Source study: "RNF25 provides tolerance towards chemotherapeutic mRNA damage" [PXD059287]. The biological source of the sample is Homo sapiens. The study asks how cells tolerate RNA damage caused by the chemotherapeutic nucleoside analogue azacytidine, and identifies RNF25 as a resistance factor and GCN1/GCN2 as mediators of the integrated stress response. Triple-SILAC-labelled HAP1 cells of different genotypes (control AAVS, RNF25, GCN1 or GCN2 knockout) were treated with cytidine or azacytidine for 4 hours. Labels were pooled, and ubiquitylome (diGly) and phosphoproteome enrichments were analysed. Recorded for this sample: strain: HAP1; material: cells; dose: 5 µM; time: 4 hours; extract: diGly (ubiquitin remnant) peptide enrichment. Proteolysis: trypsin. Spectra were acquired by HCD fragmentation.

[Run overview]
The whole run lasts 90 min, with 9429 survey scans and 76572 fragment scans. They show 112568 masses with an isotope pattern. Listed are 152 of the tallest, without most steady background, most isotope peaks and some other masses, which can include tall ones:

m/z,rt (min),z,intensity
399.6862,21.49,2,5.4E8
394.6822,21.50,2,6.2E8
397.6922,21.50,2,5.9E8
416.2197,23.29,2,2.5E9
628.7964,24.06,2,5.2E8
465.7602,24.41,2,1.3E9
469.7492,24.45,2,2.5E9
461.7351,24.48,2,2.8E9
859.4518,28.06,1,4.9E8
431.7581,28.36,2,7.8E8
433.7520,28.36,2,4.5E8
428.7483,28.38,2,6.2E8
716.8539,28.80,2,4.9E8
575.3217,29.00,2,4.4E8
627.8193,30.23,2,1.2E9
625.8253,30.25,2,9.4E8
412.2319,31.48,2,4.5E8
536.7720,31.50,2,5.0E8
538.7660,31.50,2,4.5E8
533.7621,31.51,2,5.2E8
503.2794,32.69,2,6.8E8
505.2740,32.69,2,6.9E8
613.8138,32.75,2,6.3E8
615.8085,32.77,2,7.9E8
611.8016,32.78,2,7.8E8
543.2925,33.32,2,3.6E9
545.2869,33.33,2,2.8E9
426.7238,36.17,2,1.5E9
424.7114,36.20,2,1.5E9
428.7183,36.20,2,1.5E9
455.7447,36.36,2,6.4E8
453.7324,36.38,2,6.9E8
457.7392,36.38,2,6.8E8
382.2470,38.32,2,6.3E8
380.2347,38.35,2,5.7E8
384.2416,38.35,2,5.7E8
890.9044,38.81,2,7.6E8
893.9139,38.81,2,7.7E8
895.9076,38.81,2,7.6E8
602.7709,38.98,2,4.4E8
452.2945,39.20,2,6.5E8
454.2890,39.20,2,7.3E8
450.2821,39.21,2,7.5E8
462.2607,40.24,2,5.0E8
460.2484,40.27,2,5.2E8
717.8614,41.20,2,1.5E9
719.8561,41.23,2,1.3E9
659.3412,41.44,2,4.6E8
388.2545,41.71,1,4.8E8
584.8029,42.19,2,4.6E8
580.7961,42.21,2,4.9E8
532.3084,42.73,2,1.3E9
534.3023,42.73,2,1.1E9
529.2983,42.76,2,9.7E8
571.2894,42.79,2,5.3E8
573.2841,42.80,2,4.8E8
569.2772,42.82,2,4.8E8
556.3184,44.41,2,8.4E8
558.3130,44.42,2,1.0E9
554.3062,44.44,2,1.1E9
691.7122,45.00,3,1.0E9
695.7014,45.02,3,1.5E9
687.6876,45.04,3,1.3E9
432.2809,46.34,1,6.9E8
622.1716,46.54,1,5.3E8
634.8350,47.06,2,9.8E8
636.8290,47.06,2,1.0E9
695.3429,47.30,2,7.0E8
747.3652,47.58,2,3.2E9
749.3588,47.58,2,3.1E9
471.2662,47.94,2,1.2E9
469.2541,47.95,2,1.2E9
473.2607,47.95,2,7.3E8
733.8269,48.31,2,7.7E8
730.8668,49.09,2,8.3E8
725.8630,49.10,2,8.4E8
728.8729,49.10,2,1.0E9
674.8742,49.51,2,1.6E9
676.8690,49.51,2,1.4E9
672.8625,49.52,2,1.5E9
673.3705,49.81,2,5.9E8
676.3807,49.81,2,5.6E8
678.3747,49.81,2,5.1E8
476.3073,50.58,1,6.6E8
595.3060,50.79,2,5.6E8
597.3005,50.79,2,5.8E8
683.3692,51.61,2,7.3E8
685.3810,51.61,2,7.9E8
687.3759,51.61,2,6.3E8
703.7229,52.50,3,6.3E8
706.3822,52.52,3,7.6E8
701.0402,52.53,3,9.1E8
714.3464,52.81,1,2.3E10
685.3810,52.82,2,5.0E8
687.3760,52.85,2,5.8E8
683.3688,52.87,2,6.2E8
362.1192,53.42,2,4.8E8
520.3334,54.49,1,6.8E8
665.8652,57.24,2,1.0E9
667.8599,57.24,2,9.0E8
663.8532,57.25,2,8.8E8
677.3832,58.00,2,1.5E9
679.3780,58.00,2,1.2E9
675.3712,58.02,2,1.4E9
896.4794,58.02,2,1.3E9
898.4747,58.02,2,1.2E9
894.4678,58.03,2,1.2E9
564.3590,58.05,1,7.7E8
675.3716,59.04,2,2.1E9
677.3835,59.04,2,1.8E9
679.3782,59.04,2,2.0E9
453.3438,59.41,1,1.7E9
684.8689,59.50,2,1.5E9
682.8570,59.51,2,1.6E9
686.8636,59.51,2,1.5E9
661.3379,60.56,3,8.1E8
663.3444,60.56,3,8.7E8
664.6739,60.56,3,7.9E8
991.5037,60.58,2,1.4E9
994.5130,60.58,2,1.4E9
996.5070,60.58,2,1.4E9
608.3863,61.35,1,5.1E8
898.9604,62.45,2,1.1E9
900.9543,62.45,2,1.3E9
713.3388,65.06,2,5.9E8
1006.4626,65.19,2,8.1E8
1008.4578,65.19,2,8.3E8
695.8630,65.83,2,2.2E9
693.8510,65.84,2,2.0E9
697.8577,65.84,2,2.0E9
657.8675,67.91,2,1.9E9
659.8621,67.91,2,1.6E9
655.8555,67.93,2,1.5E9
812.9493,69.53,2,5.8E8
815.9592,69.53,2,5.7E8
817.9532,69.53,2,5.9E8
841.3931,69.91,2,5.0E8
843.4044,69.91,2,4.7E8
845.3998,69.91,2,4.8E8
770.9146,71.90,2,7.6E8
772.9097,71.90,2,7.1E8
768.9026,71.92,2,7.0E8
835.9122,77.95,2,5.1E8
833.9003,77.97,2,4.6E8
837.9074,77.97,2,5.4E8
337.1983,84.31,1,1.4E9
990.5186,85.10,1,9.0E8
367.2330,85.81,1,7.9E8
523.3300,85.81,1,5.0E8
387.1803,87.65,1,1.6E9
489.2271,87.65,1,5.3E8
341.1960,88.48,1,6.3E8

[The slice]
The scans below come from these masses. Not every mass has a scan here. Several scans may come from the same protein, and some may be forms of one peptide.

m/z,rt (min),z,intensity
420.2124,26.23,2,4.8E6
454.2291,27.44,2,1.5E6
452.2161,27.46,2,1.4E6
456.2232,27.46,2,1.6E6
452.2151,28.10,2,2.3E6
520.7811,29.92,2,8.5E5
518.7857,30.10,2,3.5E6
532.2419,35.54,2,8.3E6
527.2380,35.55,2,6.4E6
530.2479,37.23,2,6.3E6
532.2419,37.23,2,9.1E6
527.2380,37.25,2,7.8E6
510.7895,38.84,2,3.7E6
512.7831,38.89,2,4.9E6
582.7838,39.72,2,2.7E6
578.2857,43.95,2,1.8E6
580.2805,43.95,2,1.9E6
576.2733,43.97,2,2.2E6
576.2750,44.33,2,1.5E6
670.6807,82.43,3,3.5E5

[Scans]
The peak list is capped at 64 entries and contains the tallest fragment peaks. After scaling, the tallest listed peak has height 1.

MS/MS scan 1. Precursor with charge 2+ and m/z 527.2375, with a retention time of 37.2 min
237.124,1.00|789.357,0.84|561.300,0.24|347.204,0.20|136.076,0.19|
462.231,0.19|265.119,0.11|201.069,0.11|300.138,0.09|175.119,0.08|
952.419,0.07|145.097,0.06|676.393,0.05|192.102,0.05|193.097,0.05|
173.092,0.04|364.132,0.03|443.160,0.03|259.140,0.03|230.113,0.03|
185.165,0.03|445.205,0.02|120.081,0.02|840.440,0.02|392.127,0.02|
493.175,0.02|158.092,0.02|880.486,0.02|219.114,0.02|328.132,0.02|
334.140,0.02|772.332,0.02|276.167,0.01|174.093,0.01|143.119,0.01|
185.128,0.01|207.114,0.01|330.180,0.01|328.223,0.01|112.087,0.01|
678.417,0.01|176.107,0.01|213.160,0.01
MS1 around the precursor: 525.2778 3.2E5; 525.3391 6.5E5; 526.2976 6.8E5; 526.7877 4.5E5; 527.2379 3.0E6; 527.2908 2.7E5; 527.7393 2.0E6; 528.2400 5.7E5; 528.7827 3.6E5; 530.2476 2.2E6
Ion assignments: y(1) +R = 175.119, y(2) +T = 276.167, y(3) +A = 347.204, y(4) +D = 462.231, y(5) +V = 561.300, y(6) +C[+125.0477] = 789.357, y(7) +Y = 952.419, b(2) +TY = 265.119, b(3) +C[+125.0477] = 493.175, y(1)-NH3 = 158.092, y(2)-NH3 = 259.140, y(3)-NH3 = 330.180, y(4)-NH3 = 445.205, y(6)-NH3 = 772.332, a(2) = 237.124, internal AT-CO = 145.097, internal AT = 173.092, internal C[+125.0477]V-CO = 300.138, internal C[+125.0477]V = 328.132, internal YC[+125.0477]-CO = 364.132, internal YC[+125.0477] = 392.127, internal C[+125.0477]VD = 443.160, immonium R-NH3 = 112.087, immonium Y = 136.076
What it could be:
1) TYC[+125.0477]VDATR [90%]
Source protein: N-lysine methyltransferase KMT5A (KMT5A, Q9NQR1)

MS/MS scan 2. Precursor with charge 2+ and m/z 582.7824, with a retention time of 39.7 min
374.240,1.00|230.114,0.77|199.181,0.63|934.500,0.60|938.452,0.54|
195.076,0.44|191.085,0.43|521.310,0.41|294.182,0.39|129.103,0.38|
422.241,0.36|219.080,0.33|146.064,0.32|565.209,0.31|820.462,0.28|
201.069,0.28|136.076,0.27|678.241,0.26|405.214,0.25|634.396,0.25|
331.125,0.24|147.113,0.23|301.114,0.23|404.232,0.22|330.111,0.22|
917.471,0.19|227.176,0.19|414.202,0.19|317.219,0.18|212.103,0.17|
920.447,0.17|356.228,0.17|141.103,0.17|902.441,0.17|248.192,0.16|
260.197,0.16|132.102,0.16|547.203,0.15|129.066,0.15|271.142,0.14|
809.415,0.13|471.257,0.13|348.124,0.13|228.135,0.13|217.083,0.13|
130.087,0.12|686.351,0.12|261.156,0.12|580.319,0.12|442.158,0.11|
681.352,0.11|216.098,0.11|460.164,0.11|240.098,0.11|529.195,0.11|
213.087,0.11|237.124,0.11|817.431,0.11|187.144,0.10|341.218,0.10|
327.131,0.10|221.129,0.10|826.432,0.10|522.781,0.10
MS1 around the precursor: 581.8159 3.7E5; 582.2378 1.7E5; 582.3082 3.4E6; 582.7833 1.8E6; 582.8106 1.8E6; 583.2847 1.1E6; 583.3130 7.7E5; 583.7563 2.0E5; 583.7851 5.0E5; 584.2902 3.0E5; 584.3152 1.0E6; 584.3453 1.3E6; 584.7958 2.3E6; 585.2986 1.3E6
Ion assignments: y(1) +L = 132.102, y(2) +K(+114.04) = 374.240, b(2) +MS = 219.080, b(3) +E = 348.124, b(6) +SQD = 678.241, y(2)-H2O = 356.228, b(2)-H2O = 201.069, b(3)-H2O = 330.111, a(2) = 191.085
What it could be:
1) MSESQDIK(+114.04)L [99%]
Source protein: Bone morphogenetic protein receptor type-1B (BMPR1B, O00238)
Apparently also in the isolation window: TQNGEIVQFK (2+, m/z 582.31): y(1) = 147.113, b(2) = 230.114, y(2) = 294.182, y(3) = 422.241, y(4) = 521.310, y(5) = 634.396, y(7) = 820.462, y(8) = 934.500

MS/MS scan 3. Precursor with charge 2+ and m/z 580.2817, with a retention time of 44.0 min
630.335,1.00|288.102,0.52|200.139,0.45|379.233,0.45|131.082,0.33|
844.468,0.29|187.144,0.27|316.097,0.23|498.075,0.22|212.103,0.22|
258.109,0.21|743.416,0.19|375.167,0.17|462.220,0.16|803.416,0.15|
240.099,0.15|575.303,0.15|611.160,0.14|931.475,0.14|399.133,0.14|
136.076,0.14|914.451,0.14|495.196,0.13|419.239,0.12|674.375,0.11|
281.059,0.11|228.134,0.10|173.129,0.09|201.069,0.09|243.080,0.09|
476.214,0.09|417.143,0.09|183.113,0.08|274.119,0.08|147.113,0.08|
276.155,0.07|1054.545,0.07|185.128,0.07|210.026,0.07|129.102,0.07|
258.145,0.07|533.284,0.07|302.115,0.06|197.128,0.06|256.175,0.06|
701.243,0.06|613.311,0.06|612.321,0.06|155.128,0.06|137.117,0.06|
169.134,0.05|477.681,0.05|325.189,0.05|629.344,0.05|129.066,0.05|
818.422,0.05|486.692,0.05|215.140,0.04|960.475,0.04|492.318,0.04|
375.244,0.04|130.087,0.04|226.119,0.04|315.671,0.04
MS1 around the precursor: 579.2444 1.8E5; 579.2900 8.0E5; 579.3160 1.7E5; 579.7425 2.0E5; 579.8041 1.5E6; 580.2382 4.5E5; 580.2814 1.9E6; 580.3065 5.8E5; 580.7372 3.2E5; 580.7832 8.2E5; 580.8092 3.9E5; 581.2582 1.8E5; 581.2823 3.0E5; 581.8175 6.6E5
Ion assignments: y(1) +K[+8.0142] = 155.128, y(2) +T = 256.175, y(3) +Y = 419.239, y(4) +N = 533.284, y(5) +P = 630.335, y(5)++ = 315.671, y(6) +L = 743.416, y(7) +T = 844.468, b(2) +SC[+125.0477] = 316.097, b(3) +T = 417.143, y(1)-H2O = 137.117, y(5)-H2O = 612.321, y(5)-NH3 = 613.311, b(3)-H2O = 399.133, a(2) = 288.102, internal LPN = 325.189, internal PNY = 375.167, internal PNYT = 476.214, immonium Y = 136.076
What it could be:
1) SC[+125.0477]TLPNYTK[+8.0142] [90%]
Source protein: Structural maintenance of chromosomes flexible hinge domain-containing protein 1 (SMCHD1, A6NHR9)

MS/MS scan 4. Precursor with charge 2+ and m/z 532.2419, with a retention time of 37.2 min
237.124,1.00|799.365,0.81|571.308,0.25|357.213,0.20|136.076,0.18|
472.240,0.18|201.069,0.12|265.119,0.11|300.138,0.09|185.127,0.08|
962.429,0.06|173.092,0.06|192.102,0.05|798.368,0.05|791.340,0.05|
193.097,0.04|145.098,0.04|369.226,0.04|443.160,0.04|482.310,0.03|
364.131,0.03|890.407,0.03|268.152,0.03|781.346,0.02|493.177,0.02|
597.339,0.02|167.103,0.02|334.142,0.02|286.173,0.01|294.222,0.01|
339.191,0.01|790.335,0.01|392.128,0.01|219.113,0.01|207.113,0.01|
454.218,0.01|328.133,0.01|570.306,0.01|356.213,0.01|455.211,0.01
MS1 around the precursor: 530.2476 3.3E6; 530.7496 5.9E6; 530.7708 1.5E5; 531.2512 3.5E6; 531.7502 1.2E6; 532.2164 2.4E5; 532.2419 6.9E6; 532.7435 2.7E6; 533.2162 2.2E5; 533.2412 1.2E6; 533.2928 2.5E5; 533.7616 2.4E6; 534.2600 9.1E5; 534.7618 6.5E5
Compared with scan 1, this peptide measures about 10.01 Da heavier. The peaks in common include that scan's b(2) and b(3). Moved by the same mass: that scan's y(1) to 185.127, y(2) to 286.173, y(3) to 357.213, y(4) to 472.240, y(5) to 571.308.
Ion assignments: y(1) +R[+10.0083] = 185.127, y(2) +T = 286.173, y(3) +A = 357.213, y(4) +D = 472.240, y(5) +V = 571.308, y(6) +C[+125.0477] = 799.365, y(7) +Y = 962.429, b(2) +TY = 265.119, b(3) +C[+125.0477] = 493.177, y(4)-NH3 = 455.211, a(2) = 237.124, internal AT-CO = 145.098, internal AT = 173.092, internal C[+125.0477]V-CO = 300.138, internal C[+125.0477]V = 328.133, internal YC[+125.0477]-CO = 364.131, internal YC[+125.0477] = 392.128, internal C[+125.0477]VD = 443.160, immonium Y = 136.076
What it could be:
1) TYC[+125.0477]VDATR[+10.0083] [90%]
Source protein: N-lysine methyltransferase KMT5A (KMT5A, Q9NQR1)

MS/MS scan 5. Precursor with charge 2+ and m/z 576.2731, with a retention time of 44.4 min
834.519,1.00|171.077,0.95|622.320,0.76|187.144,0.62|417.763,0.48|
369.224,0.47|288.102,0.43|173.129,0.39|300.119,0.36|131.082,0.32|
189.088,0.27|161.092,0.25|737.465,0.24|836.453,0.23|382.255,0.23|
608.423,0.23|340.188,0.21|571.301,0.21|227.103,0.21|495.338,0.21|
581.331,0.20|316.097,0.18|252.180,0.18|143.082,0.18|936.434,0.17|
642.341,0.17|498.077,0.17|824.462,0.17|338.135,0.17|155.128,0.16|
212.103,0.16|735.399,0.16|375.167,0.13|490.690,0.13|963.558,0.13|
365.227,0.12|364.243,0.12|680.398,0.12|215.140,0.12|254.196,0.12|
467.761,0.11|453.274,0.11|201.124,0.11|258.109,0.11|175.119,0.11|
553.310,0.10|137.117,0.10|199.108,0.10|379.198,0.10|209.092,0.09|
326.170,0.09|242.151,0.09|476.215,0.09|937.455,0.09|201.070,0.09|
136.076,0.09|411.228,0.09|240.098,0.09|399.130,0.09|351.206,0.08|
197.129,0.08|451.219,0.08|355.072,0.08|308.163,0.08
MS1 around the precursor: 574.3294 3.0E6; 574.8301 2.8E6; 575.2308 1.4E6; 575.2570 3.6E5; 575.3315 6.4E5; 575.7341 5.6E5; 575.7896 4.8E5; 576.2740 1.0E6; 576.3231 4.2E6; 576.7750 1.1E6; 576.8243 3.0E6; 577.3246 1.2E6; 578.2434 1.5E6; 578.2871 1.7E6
Compared with scan 3, this peptide measures about 8.02 Da lighter. Shared peaks include that scan's b(2). Moved by the same mass: that scan's y(3) to 411.228, y(5) to 622.320, y(6) to 735.399, y(7) to 836.453.
Ion assignments: y(3) +YTK = 411.228, y(5) +PN = 622.320, y(6) +L = 735.399, y(7) +T = 836.453, b(2) +SC[+125.0477] = 316.097, b(3)-H2O = 399.130, a(2) = 288.102, immonium Y = 136.076
What it could be:
1) SC[+125.0477]TLPNYTK [90%]
Source protein: Structural maintenance of chromosomes flexible hinge domain-containing protein 1 (SMCHD1, A6NHR9)

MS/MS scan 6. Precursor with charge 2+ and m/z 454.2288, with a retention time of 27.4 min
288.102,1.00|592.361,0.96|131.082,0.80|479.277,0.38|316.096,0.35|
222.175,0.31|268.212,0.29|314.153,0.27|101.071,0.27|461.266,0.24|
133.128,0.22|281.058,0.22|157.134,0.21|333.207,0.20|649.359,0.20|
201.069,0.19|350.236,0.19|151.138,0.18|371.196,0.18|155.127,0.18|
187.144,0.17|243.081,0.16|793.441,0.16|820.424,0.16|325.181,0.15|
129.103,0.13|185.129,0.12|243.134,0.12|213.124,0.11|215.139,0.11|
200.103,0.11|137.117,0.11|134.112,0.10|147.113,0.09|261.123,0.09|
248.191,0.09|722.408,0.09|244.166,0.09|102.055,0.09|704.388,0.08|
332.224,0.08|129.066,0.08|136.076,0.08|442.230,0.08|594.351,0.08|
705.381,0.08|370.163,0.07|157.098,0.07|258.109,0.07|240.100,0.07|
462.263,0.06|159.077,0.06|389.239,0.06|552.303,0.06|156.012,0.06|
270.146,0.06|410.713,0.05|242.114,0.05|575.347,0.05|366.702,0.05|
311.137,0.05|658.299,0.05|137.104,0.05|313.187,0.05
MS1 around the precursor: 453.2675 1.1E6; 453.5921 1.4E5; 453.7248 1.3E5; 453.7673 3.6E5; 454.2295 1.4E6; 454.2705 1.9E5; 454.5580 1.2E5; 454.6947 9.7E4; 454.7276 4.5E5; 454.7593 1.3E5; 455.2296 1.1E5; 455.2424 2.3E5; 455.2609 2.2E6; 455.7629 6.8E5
Ion assignments: y(1) +K[+4.0251] = 151.138, y(2) +A = 222.175, y(3) +Q = 350.236, y(4) +E = 479.277, y(5) +L = 592.361, y(6) +C[+125.0477] = 820.424, y(6)++ = 410.713, b(2) +SC[+125.0477] = 316.096, y(1)-H2O = 133.128, y(1)-NH3 = 134.112, y(3)-H2O = 332.224, y(3)-NH3 = 333.207, y(4)-H2O = 461.266, a(2) = 288.102, internal LEQ = 371.196, internal LEQA = 442.230, immonium Q = 101.071, immonium E = 102.055
What it could be:
1) SC[+125.0477]LEQAK[+4.0251] [90%]
Source protein: Deoxynucleotidyltransferase terminal-interacting protein 1 (DNTTIP1, Q9H147)

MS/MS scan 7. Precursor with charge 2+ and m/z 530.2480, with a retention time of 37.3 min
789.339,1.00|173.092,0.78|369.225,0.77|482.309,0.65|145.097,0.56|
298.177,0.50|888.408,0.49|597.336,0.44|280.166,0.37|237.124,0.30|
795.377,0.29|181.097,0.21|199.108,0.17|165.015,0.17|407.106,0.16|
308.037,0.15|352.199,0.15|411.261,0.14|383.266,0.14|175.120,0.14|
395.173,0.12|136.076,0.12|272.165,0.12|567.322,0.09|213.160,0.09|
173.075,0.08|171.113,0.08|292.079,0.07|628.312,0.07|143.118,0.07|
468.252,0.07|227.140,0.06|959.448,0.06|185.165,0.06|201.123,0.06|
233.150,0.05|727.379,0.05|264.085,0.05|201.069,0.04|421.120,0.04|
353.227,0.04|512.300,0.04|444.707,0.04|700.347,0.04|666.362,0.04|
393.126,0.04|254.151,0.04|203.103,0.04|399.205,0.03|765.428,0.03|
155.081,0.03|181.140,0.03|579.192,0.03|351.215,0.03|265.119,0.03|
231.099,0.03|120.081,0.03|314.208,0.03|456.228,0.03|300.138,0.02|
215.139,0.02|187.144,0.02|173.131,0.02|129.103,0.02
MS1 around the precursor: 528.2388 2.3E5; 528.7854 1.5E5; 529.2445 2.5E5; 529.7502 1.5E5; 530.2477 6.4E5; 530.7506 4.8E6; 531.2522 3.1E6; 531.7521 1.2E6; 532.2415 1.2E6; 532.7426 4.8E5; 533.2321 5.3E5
Relative to scan 1, this peptide measures about 6.02 Da heavier. Recurring here: scan 1's b(2). Shifted by that mass: that scan's y(1) to 181.140, y(3) to 353.227, y(4) to 468.252, y(5) to 567.322, y(6) to 795.377.
Ion assignments: y(1) +R[+6.0201] = 181.140, y(3) +AT = 353.227, y(4) +D = 468.252, y(5) +V = 567.322, y(6) +C[+125.0477] = 795.377, b(2) +TY = 265.119, a(2) = 237.124, immonium Y = 136.076
What it could be:
1) TYC[+125.0477]VDATR[+6.0201] [70%]
Source protein: N-lysine methyltransferase KMT5A (KMT5A, Q9NQR1), if the peptide is right

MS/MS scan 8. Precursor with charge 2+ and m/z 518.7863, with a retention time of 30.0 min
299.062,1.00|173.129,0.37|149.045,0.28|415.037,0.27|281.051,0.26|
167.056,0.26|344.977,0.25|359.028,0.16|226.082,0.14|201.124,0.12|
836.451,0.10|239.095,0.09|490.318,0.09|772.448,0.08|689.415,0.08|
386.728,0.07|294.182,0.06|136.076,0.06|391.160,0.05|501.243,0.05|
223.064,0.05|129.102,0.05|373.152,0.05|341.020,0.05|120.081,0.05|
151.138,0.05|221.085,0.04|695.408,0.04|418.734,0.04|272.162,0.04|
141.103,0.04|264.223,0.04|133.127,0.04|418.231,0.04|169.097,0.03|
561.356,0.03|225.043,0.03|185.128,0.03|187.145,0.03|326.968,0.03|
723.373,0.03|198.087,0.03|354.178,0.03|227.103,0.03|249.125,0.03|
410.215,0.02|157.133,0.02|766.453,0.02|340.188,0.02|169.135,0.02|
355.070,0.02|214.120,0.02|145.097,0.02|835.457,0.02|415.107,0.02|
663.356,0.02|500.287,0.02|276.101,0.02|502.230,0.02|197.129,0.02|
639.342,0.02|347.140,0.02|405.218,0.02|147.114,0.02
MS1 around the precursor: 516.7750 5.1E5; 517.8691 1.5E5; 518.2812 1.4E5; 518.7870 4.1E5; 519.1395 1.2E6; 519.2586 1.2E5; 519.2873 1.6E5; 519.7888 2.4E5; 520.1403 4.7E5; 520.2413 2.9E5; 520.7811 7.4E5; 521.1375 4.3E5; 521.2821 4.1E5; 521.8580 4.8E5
Ion assignments: y(1) +K(+4.03) = 151.138, y(2) +L = 264.223, y(4) +PE = 490.318, y(5) +A = 561.356, y(7) +GA = 689.415, y(8) +M(+15.99) = 836.451, y(8)++ = 418.734, b(2) +TV = 201.124, y(1)-H2O = 133.127, y(8)-CH4SO = 772.448, y(8)-CH4SO++ = 386.728, y(8)-NH3++ = 410.215, a(2) = 173.129
What it could be:
1) TVM(+15.99)GAAPELK(+4.03) [75%]
Source protein: HEAT repeat-containing protein 5B (HEATR5B, Q9P2D3), if the peptide is right

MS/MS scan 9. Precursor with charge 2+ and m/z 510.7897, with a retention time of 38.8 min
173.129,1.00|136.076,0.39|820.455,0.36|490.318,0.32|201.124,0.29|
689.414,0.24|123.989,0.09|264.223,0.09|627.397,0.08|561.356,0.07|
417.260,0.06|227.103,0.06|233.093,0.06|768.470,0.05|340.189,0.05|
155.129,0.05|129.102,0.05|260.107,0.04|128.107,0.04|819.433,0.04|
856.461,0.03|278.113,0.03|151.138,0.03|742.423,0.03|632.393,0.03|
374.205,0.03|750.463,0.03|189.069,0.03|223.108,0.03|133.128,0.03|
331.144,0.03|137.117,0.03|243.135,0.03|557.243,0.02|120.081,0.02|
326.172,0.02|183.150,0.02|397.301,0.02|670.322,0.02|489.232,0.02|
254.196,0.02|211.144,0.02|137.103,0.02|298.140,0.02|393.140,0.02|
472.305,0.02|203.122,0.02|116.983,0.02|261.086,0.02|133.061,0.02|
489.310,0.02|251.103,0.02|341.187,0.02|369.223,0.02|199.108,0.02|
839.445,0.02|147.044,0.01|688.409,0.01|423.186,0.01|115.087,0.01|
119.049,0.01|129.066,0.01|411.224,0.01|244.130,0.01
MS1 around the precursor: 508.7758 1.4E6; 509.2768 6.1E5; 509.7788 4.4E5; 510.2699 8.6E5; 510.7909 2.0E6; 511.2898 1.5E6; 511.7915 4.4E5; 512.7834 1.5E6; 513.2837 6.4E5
Ion assignments: y(1) +K(+4.03) = 151.138, y(2) +L = 264.223, y(4) +PE = 490.318, y(5) +A = 561.356, y(6) +A = 632.393, y(7) +G = 689.414, y(8) +M = 820.455, b(2) +TV = 201.124, y(1)-H2O = 133.128, y(4)-H2O = 472.305, a(2) = 173.129, internal GA = 129.066, internal MG = 189.069, internal PE-CO = 199.108, internal PE = 227.103, internal EL = 243.135, internal MGA = 260.107, internal APE = 298.140, internal MGAA = 331.144, internal PEL = 340.189, internal APEL = 411.224
What it could be:
1) TVMGAAPELK(+4.03) [99%]
Source protein: HEAT repeat-containing protein 5B (HEATR5B, Q9P2D3)

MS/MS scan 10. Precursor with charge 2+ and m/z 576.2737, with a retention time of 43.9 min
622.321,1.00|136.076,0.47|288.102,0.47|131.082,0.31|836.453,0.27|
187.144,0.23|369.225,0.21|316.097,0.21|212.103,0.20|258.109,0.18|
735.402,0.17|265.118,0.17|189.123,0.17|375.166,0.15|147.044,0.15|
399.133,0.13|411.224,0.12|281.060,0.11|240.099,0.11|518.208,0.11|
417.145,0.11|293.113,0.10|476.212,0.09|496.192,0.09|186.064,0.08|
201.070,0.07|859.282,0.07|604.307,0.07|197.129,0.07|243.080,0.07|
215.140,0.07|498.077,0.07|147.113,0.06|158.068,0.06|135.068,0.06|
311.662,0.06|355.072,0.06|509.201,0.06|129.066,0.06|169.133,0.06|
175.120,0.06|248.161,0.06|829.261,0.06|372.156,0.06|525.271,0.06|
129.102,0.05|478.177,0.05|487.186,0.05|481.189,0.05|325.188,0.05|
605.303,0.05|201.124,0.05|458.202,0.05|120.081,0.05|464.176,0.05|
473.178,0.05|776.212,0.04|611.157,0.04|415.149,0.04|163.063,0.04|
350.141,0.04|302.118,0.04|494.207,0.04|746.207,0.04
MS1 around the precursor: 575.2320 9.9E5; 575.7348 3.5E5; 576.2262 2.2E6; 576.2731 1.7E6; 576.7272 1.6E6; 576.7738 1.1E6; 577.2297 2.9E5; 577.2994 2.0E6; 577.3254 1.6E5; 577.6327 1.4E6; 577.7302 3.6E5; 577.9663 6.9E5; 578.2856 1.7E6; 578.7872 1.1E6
Same precursor as scan 5 and at about the same time. Shared peaks include scan 5's b(2), y(3), y(5), y(6) and y(7).
Ion assignments: y(1) +K = 147.113, y(2) +T = 248.161, y(3) +Y = 411.224, y(4) +N = 525.271, y(5) +P = 622.321, y(5)++ = 311.662, y(6) +L = 735.402, y(7) +T = 836.453, b(2) +SC[+125.0477] = 316.097, b(3) +T = 417.145, y(1)-H2O = 129.102, y(5)-H2O = 604.307, b(3)-H2O = 399.133, a(2) = 288.102, internal TL-CO = 187.144, internal TL-H2O = 197.129, internal PN = 212.103, internal TL = 215.140, internal YT = 265.118, internal LPN = 325.188, internal PNY = 375.166, internal PNYT = 476.212, immonium Y = 136.076
What it could be:
1) SC[+125.0477]TLPNYTK [90%]
Source protein: Structural maintenance of chromosomes flexible hinge domain-containing protein 1 (SMCHD1, A6NHR9)

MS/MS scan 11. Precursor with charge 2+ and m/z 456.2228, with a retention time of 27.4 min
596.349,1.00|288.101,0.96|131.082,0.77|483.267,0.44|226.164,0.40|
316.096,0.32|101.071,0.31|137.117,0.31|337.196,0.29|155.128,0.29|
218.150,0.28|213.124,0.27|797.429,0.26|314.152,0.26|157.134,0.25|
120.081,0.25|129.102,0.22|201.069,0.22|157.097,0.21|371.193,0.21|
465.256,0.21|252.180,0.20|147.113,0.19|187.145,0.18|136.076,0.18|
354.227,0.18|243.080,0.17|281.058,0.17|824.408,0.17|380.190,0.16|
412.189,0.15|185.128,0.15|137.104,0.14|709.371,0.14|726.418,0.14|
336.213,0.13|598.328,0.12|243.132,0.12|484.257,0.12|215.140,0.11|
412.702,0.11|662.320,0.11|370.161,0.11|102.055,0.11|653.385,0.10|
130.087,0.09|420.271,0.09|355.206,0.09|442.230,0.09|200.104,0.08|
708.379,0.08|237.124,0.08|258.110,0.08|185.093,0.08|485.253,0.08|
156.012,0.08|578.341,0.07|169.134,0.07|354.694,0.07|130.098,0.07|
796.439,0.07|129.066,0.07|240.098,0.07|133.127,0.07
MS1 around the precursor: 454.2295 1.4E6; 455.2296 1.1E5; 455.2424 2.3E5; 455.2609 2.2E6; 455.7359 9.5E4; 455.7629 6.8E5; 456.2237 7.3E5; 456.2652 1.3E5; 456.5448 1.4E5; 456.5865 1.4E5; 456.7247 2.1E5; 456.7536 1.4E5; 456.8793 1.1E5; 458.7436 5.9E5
Against scan 6, this peptide measures about 3.99 Da heavier. The peaks in common include scan 6's b(2). Moved by the same mass: scan 6's y(1) to 155.128, y(2) to 226.164, y(3) to 354.227, y(4) to 483.267, y(5) to 596.349.
Ion assignments: y(1) +K[+8.0142] = 155.128, y(2) +A = 226.164, y(3) +Q = 354.227, y(4) +E = 483.267, y(5) +L = 596.349, y(6) +C[+125.0477] = 824.408, y(6)++ = 412.702, b(2) +SC[+125.0477] = 316.096, y(1)-H2O = 137.117, y(3)-H2O = 336.213, y(3)-NH3 = 337.196, y(4)-H2O = 465.256, y(5)-H2O = 578.341, a(2) = 288.101, internal LEQ = 371.193, internal LEQA = 442.230, immonium Q = 101.071, immonium E = 102.055
What it could be:
1) SC[+125.0477]LEQAK[+8.0142] [90%]
Source protein: Deoxynucleotidyltransferase terminal-interacting protein 1 (DNTTIP1, Q9H147)

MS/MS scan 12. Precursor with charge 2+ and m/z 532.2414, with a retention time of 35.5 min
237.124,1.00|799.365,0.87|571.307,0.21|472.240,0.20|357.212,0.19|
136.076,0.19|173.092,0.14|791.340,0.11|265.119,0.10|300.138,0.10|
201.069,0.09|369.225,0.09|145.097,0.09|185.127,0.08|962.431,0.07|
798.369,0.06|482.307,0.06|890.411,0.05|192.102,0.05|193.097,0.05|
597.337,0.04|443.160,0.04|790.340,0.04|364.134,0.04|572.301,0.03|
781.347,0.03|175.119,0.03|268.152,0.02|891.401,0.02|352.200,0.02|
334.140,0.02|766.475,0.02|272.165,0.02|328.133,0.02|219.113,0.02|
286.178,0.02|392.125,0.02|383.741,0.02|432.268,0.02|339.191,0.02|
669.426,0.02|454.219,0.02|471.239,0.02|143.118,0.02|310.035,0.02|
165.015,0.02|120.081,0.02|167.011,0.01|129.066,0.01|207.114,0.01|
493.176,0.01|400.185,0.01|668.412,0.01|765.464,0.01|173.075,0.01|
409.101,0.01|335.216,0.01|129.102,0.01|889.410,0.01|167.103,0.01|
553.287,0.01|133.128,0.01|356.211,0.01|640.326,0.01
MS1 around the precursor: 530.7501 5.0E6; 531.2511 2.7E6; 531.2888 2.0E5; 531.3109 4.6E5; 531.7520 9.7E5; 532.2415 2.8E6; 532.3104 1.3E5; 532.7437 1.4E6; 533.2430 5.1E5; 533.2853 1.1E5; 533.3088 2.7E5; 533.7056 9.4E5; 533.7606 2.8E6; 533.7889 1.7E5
The same precursor as scan 4, but 2 min earlier. The peaks in common include scan 4's b(3), y(1), y(2), y(3), y(4), y(5), y(6) and y(7).
Ion assignments: y(1) +R[+10.0083] = 185.127, y(2) +T = 286.178, y(3) +A = 357.212, y(4) +D = 472.240, y(5) +V = 571.307, y(6) +C[+125.0477] = 799.365, y(6)++ = 400.185, y(7) +Y = 962.431, b(2) +TY = 265.119, b(3) +C[+125.0477] = 493.176, y(6)-H2O = 781.347, a(2) = 237.124, internal AT-CO = 145.097, internal AT = 173.092, internal C[+125.0477]V-CO = 300.138, internal C[+125.0477]V = 328.133, internal YC[+125.0477]-CO = 364.134, internal YC[+125.0477] = 392.125, internal C[+125.0477]VD = 443.160, immonium Y = 136.076
What it could be:
1) TYC[+125.0477]VDATR[+10.0083] [90%]
Source protein: N-lysine methyltransferase KMT5A (KMT5A, Q9NQR1)

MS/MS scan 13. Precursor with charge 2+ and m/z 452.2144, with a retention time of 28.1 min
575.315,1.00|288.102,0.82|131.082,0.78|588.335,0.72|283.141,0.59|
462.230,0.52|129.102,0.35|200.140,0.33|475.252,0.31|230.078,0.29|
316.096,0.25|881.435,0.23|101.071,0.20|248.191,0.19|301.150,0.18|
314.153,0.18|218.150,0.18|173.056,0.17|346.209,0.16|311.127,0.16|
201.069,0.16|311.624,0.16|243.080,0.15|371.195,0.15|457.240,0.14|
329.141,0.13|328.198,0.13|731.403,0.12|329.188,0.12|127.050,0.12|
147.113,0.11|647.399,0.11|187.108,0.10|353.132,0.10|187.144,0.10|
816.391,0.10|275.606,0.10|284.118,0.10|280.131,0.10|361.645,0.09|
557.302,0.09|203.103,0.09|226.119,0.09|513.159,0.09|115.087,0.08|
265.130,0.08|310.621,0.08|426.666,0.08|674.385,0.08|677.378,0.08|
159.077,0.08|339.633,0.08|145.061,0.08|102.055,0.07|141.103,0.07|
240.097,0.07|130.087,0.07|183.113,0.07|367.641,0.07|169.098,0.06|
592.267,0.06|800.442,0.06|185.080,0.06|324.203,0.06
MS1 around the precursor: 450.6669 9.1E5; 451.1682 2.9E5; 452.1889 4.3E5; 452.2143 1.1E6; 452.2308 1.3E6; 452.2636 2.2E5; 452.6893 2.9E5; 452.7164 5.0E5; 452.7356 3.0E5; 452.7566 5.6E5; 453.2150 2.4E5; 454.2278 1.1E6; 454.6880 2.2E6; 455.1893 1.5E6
Relative to scan 6, this peptide measures about 4.03 Da lighter. The peaks in common include that scan's b(2). Moved by the same mass: that scan's y(1) to 147.113, y(2) to 218.150, y(3) to 346.209, y(4) to 475.252, y(5) to 588.335.
Ion assignments: y(1) +K = 147.113, y(2) +A = 218.150, y(3) +Q = 346.209, y(4) +E = 475.252, y(5) +L = 588.335, y(6) +C[+125.0477] = 816.391, b(2) +SC[+125.0477] = 316.096, y(1)-H2O = 129.102, y(1)-NH3 = 130.087, y(2)-H2O = 200.140, y(3)-H2O = 328.198, y(4)-H2O = 457.240, a(2) = 288.102, internal LEQ = 371.195, immonium Q = 101.071, immonium E = 102.055
What it could be:
1) SC[+125.0477]LEQAK [90%]
Source protein: Deoxynucleotidyltransferase terminal-interacting protein 1 (DNTTIP1, Q9H147)

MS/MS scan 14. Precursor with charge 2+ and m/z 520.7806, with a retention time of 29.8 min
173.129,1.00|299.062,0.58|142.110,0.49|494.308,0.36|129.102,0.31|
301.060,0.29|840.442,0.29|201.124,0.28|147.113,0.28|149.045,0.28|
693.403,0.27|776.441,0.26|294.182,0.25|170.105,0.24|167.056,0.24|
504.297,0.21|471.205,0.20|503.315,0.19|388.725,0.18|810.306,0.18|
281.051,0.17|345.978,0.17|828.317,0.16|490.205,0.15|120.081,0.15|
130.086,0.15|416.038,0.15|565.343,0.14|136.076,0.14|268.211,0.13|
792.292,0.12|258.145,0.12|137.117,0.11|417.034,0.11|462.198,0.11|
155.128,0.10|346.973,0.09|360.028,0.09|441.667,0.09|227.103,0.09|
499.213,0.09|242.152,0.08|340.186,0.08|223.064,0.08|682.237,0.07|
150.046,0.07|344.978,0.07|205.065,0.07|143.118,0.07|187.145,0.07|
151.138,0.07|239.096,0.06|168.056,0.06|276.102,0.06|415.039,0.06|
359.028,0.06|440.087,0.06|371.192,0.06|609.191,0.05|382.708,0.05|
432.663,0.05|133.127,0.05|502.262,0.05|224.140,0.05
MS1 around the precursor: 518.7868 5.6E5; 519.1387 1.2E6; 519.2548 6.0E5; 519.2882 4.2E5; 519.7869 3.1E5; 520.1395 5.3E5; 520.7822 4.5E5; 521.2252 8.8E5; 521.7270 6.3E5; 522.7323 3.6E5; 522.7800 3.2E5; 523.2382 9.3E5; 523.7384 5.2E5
Ion assignments: y(1) +K(+8.01) = 155.128, y(2) +L = 268.211, y(4) +PE = 494.308, y(5) +A = 565.343, y(7) +GA = 693.403, y(8) +M(+15.99) = 840.442, b(2) +TV = 201.124, y(1)-H2O = 137.117, y(8)-CH4SO = 776.441, a(2) = 173.129, internal M(+15.99)GA = 276.102, internal PEL = 340.186
What it could be:
1) TVM(+15.99)GAAPELK(+8.01) [99%]
Source protein: HEAT repeat-containing protein 5B (HEATR5B, Q9P2D3)

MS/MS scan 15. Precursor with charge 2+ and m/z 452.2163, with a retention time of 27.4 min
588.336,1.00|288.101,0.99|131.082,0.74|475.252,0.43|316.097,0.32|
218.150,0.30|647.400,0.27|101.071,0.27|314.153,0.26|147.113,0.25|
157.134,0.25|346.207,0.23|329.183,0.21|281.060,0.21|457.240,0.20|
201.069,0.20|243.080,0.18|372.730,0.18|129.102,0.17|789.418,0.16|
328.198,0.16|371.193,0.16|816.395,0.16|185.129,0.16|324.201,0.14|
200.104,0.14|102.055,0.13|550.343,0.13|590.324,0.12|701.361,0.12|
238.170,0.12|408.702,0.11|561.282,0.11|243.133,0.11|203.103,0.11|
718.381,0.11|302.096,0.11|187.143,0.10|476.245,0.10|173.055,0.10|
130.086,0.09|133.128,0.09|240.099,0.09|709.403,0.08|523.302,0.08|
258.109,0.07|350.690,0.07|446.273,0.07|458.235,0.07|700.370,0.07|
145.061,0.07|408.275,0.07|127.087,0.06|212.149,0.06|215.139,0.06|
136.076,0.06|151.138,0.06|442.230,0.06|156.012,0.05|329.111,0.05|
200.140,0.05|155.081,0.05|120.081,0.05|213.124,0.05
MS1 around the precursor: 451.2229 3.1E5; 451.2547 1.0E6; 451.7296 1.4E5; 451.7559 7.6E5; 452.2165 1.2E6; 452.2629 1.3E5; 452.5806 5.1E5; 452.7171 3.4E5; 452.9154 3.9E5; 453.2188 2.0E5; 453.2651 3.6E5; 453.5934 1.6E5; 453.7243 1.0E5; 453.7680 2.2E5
Same precursor as scan 13. Shared peaks include scan 13's b(2), y(1), y(2), y(3), y(4), y(5) and y(6).
Ion assignments: y(1) +K = 147.113, y(2) +A = 218.150, y(3) +Q = 346.207, y(4) +E = 475.252, y(5) +L = 588.336, y(6) +C[+125.0477] = 816.395, y(6)++ = 408.702, b(2) +SC[+125.0477] = 316.097, y(1)-H2O = 129.102, y(1)-NH3 = 130.086, y(2)-H2O = 200.140, y(3)-H2O = 328.198, y(3)-NH3 = 329.183, y(4)-H2O = 457.240, a(2) = 288.101, internal LEQ = 371.193, internal LEQA = 442.230, immonium Q = 101.071, immonium E = 102.055
What it could be:
1) SC[+125.0477]LEQAK [90%]
Source protein: Deoxynucleotidyltransferase terminal-interacting protein 1 (DNTTIP1, Q9H147)

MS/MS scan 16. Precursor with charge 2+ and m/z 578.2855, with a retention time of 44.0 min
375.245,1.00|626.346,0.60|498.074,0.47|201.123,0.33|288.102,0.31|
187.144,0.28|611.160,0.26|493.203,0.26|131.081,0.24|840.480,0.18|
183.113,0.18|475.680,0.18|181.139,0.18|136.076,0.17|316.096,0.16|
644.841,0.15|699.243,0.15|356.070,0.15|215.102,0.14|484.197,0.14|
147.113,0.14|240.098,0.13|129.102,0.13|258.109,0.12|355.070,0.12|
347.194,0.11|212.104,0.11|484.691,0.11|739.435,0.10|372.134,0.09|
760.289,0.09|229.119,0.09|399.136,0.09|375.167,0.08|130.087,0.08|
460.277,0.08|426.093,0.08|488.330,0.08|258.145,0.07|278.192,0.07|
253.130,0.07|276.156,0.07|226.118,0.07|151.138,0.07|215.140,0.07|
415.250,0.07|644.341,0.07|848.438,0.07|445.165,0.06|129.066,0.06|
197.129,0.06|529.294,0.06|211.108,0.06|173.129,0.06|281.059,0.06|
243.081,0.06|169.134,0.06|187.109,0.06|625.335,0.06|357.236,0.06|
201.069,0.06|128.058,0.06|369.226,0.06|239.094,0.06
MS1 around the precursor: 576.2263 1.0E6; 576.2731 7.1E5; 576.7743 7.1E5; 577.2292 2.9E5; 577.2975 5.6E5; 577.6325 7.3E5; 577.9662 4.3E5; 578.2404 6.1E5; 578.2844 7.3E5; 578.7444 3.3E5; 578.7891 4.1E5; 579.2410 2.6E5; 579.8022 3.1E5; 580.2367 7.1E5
Compared with scan 10, this peptide measures about 4.02 Da heavier. Recurring here: scan 10's b(2). Shifted by that mass: scan 10's y(1) to 151.138, y(3) to 415.250, y(4) to 529.294, y(5) to 626.346, y(6) to 739.435.
Ion assignments: y(1) +K[+4.0251] = 151.138, y(3) +YT = 415.250, y(4) +N = 529.294, y(5) +P = 626.346, y(6) +L = 739.435, y(7) +T = 840.480, b(2) +SC[+125.0477] = 316.096, b(3)-H2O = 399.136, a(2) = 288.102, internal PNY = 375.167, immonium Y = 136.076
What it could be:
1) SC[+125.0477]TLPNYTK[+4.0251] [85%]
Source protein: Structural maintenance of chromosomes flexible hinge domain-containing protein 1 (SMCHD1, A6NHR9)

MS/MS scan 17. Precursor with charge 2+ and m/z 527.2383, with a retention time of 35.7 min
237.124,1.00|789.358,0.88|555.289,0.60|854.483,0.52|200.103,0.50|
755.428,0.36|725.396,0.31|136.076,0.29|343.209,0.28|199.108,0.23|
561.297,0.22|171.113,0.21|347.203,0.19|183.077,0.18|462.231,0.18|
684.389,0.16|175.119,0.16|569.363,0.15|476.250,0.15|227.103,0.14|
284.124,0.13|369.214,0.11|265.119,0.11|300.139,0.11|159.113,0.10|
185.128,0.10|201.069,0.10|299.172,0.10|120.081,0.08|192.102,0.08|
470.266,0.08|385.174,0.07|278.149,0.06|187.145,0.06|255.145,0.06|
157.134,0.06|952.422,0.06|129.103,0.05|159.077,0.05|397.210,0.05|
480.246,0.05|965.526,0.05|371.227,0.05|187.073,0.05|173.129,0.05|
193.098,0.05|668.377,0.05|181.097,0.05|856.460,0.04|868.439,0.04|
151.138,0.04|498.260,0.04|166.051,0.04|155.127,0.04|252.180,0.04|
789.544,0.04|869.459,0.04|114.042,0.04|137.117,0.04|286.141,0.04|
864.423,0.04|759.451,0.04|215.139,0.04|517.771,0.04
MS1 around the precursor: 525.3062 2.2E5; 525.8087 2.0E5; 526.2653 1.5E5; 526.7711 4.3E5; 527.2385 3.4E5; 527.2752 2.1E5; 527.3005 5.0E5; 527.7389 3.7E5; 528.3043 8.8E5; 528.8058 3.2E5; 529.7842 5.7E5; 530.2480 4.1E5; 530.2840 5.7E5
Same precursor as scan 1, but 2 min earlier. The peaks in common include scan 1's b(2), y(1), y(3), y(4), y(5), y(6) and y(7).
Ion assignments: y(1) +R = 175.119, y(3) +AT = 347.203, y(4) +D = 462.231, y(5) +V = 561.297, y(6) +C[+125.0477] = 789.358, y(7) +Y = 952.422, b(2) +TY = 265.119, a(2) = 237.124, internal VDA = 286.141, immonium Y = 136.076
What it could be:
1) TYC[+125.0477]VDATR [90%]
Source protein: N-lysine methyltransferase KMT5A (KMT5A, Q9NQR1)
Apparently also in the isolation window: TPEGLPDAPR (2+, m/z 526.77): b(2) = 199.108, y(3) = 343.209, b(4) = 385.174, b(5) = 498.260, y(5) = 555.289, y(6) = 668.377, y(7) = 725.396

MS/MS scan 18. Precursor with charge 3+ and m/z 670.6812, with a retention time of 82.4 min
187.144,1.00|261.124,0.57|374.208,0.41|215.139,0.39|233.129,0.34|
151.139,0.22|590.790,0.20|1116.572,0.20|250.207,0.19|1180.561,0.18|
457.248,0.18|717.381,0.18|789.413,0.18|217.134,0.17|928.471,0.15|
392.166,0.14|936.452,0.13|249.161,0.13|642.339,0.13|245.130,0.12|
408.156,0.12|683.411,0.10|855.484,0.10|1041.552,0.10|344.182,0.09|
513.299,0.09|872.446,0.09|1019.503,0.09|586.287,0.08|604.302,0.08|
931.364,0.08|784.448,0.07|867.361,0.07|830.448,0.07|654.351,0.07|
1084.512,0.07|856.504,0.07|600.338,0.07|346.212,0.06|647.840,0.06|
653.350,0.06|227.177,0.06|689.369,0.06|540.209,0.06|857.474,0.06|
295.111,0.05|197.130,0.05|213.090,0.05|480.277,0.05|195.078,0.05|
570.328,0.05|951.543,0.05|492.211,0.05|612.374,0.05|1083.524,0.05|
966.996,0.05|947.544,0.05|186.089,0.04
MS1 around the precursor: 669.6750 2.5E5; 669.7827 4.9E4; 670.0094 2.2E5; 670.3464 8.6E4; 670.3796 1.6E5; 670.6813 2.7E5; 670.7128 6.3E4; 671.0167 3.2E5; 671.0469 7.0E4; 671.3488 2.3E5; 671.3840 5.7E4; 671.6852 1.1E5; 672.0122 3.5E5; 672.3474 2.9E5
Ion assignments: y(1) +K(+4.03) = 151.139, y(2) +V = 250.207, y(5) +YND = 642.339, y(6) +F = 789.413, y(7) +M(+15.99) = 936.452, y(8) +F = 1083.524, y(9) +P = 1180.561, y(9)++ = 590.790, b(2) +TL = 215.139, b(3) +E = 344.182, b(5) +PY = 604.302, b(6) +I = 717.381, y(7)-CH4SO = 872.446, y(9)-CH4SO = 1116.572, b(2)-H2O = 197.130, b(5)-H2O = 586.287, a(2) = 187.144, internal PF-CO = 217.134, internal IL = 227.177, internal PY-CO = 233.129, internal PF = 245.130, internal PY = 261.124, internal FM(+15.99) = 295.111, internal PYI = 374.208, internal PFM(+15.99) = 392.166, internal YNDV = 492.211, internal FYND = 540.209
What it could be:
1) TLEPYILPFM(+15.99)FYNDVK(+4.03) [99%]
Source protein: Structural maintenance of chromosomes flexible hinge domain-containing protein 1 (SMCHD1, A6NHR9)

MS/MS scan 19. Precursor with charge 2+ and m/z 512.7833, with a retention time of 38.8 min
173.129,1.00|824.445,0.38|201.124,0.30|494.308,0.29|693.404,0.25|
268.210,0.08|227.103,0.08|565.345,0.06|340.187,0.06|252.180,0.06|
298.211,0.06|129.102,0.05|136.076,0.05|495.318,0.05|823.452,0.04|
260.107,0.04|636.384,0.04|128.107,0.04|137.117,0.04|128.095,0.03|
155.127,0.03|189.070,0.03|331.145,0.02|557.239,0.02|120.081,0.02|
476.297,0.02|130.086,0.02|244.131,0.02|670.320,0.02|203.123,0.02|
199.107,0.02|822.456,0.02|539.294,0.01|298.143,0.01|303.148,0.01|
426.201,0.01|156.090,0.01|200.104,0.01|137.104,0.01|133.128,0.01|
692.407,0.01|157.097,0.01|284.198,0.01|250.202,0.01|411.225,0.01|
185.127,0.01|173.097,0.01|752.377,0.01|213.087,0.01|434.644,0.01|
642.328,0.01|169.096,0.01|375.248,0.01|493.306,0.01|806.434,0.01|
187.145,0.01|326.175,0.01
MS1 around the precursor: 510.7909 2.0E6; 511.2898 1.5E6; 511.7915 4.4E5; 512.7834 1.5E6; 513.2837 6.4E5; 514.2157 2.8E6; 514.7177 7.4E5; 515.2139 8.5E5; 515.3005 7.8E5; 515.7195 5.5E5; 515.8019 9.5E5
Against scan 14, the neutral mass is about 15.99 Da lighter. Shared peaks include that scan's b(2), y(1), y(2), y(4), y(5) and y(7). Moved by the same mass: scan 14's y(8) to 824.445.
Ion assignments: y(1) +K(+8.01) = 155.127, y(2) +L = 268.210, y(4) +PE = 494.308, y(5) +A = 565.345, y(6) +A = 636.384, y(7) +G = 693.404, y(8) +M = 824.445, b(2) +TV = 201.124, y(1)-H2O = 137.117, y(2)-H2O = 250.202, y(4)-H2O = 476.297, y(8)-H2O = 806.434, a(2) = 173.129, internal AP = 169.096, internal MG = 189.070, internal PE-CO = 199.107, internal GAA = 200.104, internal PE = 227.103, internal MGA = 260.107, internal MGAA = 331.145, internal PEL = 340.187, internal APEL = 411.225
What it could be:
1) TVMGAAPELK(+8.01) [99%]
Source protein: HEAT repeat-containing protein 5B (HEATR5B, Q9P2D3)

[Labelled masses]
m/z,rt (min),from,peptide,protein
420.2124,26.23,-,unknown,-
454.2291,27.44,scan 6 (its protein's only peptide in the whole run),SC[+125.0477]LEQAK[+4.0251],DNTTIP1 (rests on one peptide)
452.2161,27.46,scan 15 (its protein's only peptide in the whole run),SC[+125.0477]LEQAK,DNTTIP1 (rests on one peptide)
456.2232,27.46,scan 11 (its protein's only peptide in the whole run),SC[+125.0477]LEQAK[+8.0142],DNTTIP1 (rests on one peptide)
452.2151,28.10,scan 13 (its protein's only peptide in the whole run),SC[+125.0477]LEQAK,DNTTIP1 (rests on one peptide)
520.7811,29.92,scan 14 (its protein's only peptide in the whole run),TVM(+15.99)GAAPELK(+8.01),HEATR5B (rests on one peptide)
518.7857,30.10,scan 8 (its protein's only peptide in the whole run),TVM(+15.99)GAAPELK(+4.03) (uncertain),"HEATR5B, if the peptide is right (rests on one peptide)"
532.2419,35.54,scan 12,TYC[+125.0477]VDATR[+10.0083],KMT5A
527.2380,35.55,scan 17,TYC[+125.0477]VDATR,KMT5A
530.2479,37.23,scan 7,TYC[+125.0477]VDATR[+6.0201] (uncertain),"KMT5A, if the peptide is right"
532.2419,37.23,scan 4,TYC[+125.0477]VDATR[+10.0083],KMT5A
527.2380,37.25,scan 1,TYC[+125.0477]VDATR,KMT5A
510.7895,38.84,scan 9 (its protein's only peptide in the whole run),TVMGAAPELK(+4.03),HEATR5B (rests on one peptide)
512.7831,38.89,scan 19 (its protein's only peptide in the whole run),TVMGAAPELK(+8.01),HEATR5B (rests on one peptide)
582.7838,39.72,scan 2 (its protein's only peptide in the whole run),MSESQDIK(+114.04)L,BMPR1B (rests on one peptide)
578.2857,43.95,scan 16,SC[+125.0477]TLPNYTK[+4.0251],SMCHD1
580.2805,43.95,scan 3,SC[+125.0477]TLPNYTK[+8.0142],SMCHD1
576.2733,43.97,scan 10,SC[+125.0477]TLPNYTK,SMCHD1
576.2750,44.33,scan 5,SC[+125.0477]TLPNYTK,SMCHD1
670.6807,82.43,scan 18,TLEPYILPFM(+15.99)FYNDVK(+4.03),SMCHD1

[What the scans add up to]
- Scans 3, 5, 10, 16 and 18: 2 peptides of Structural maintenance of chromosomes flexible hinge domain-containing protein 1 (SMCHD1, A6NHR9). These scans cover residues 1603-1618 and 1709-1717 of its 2005 residues.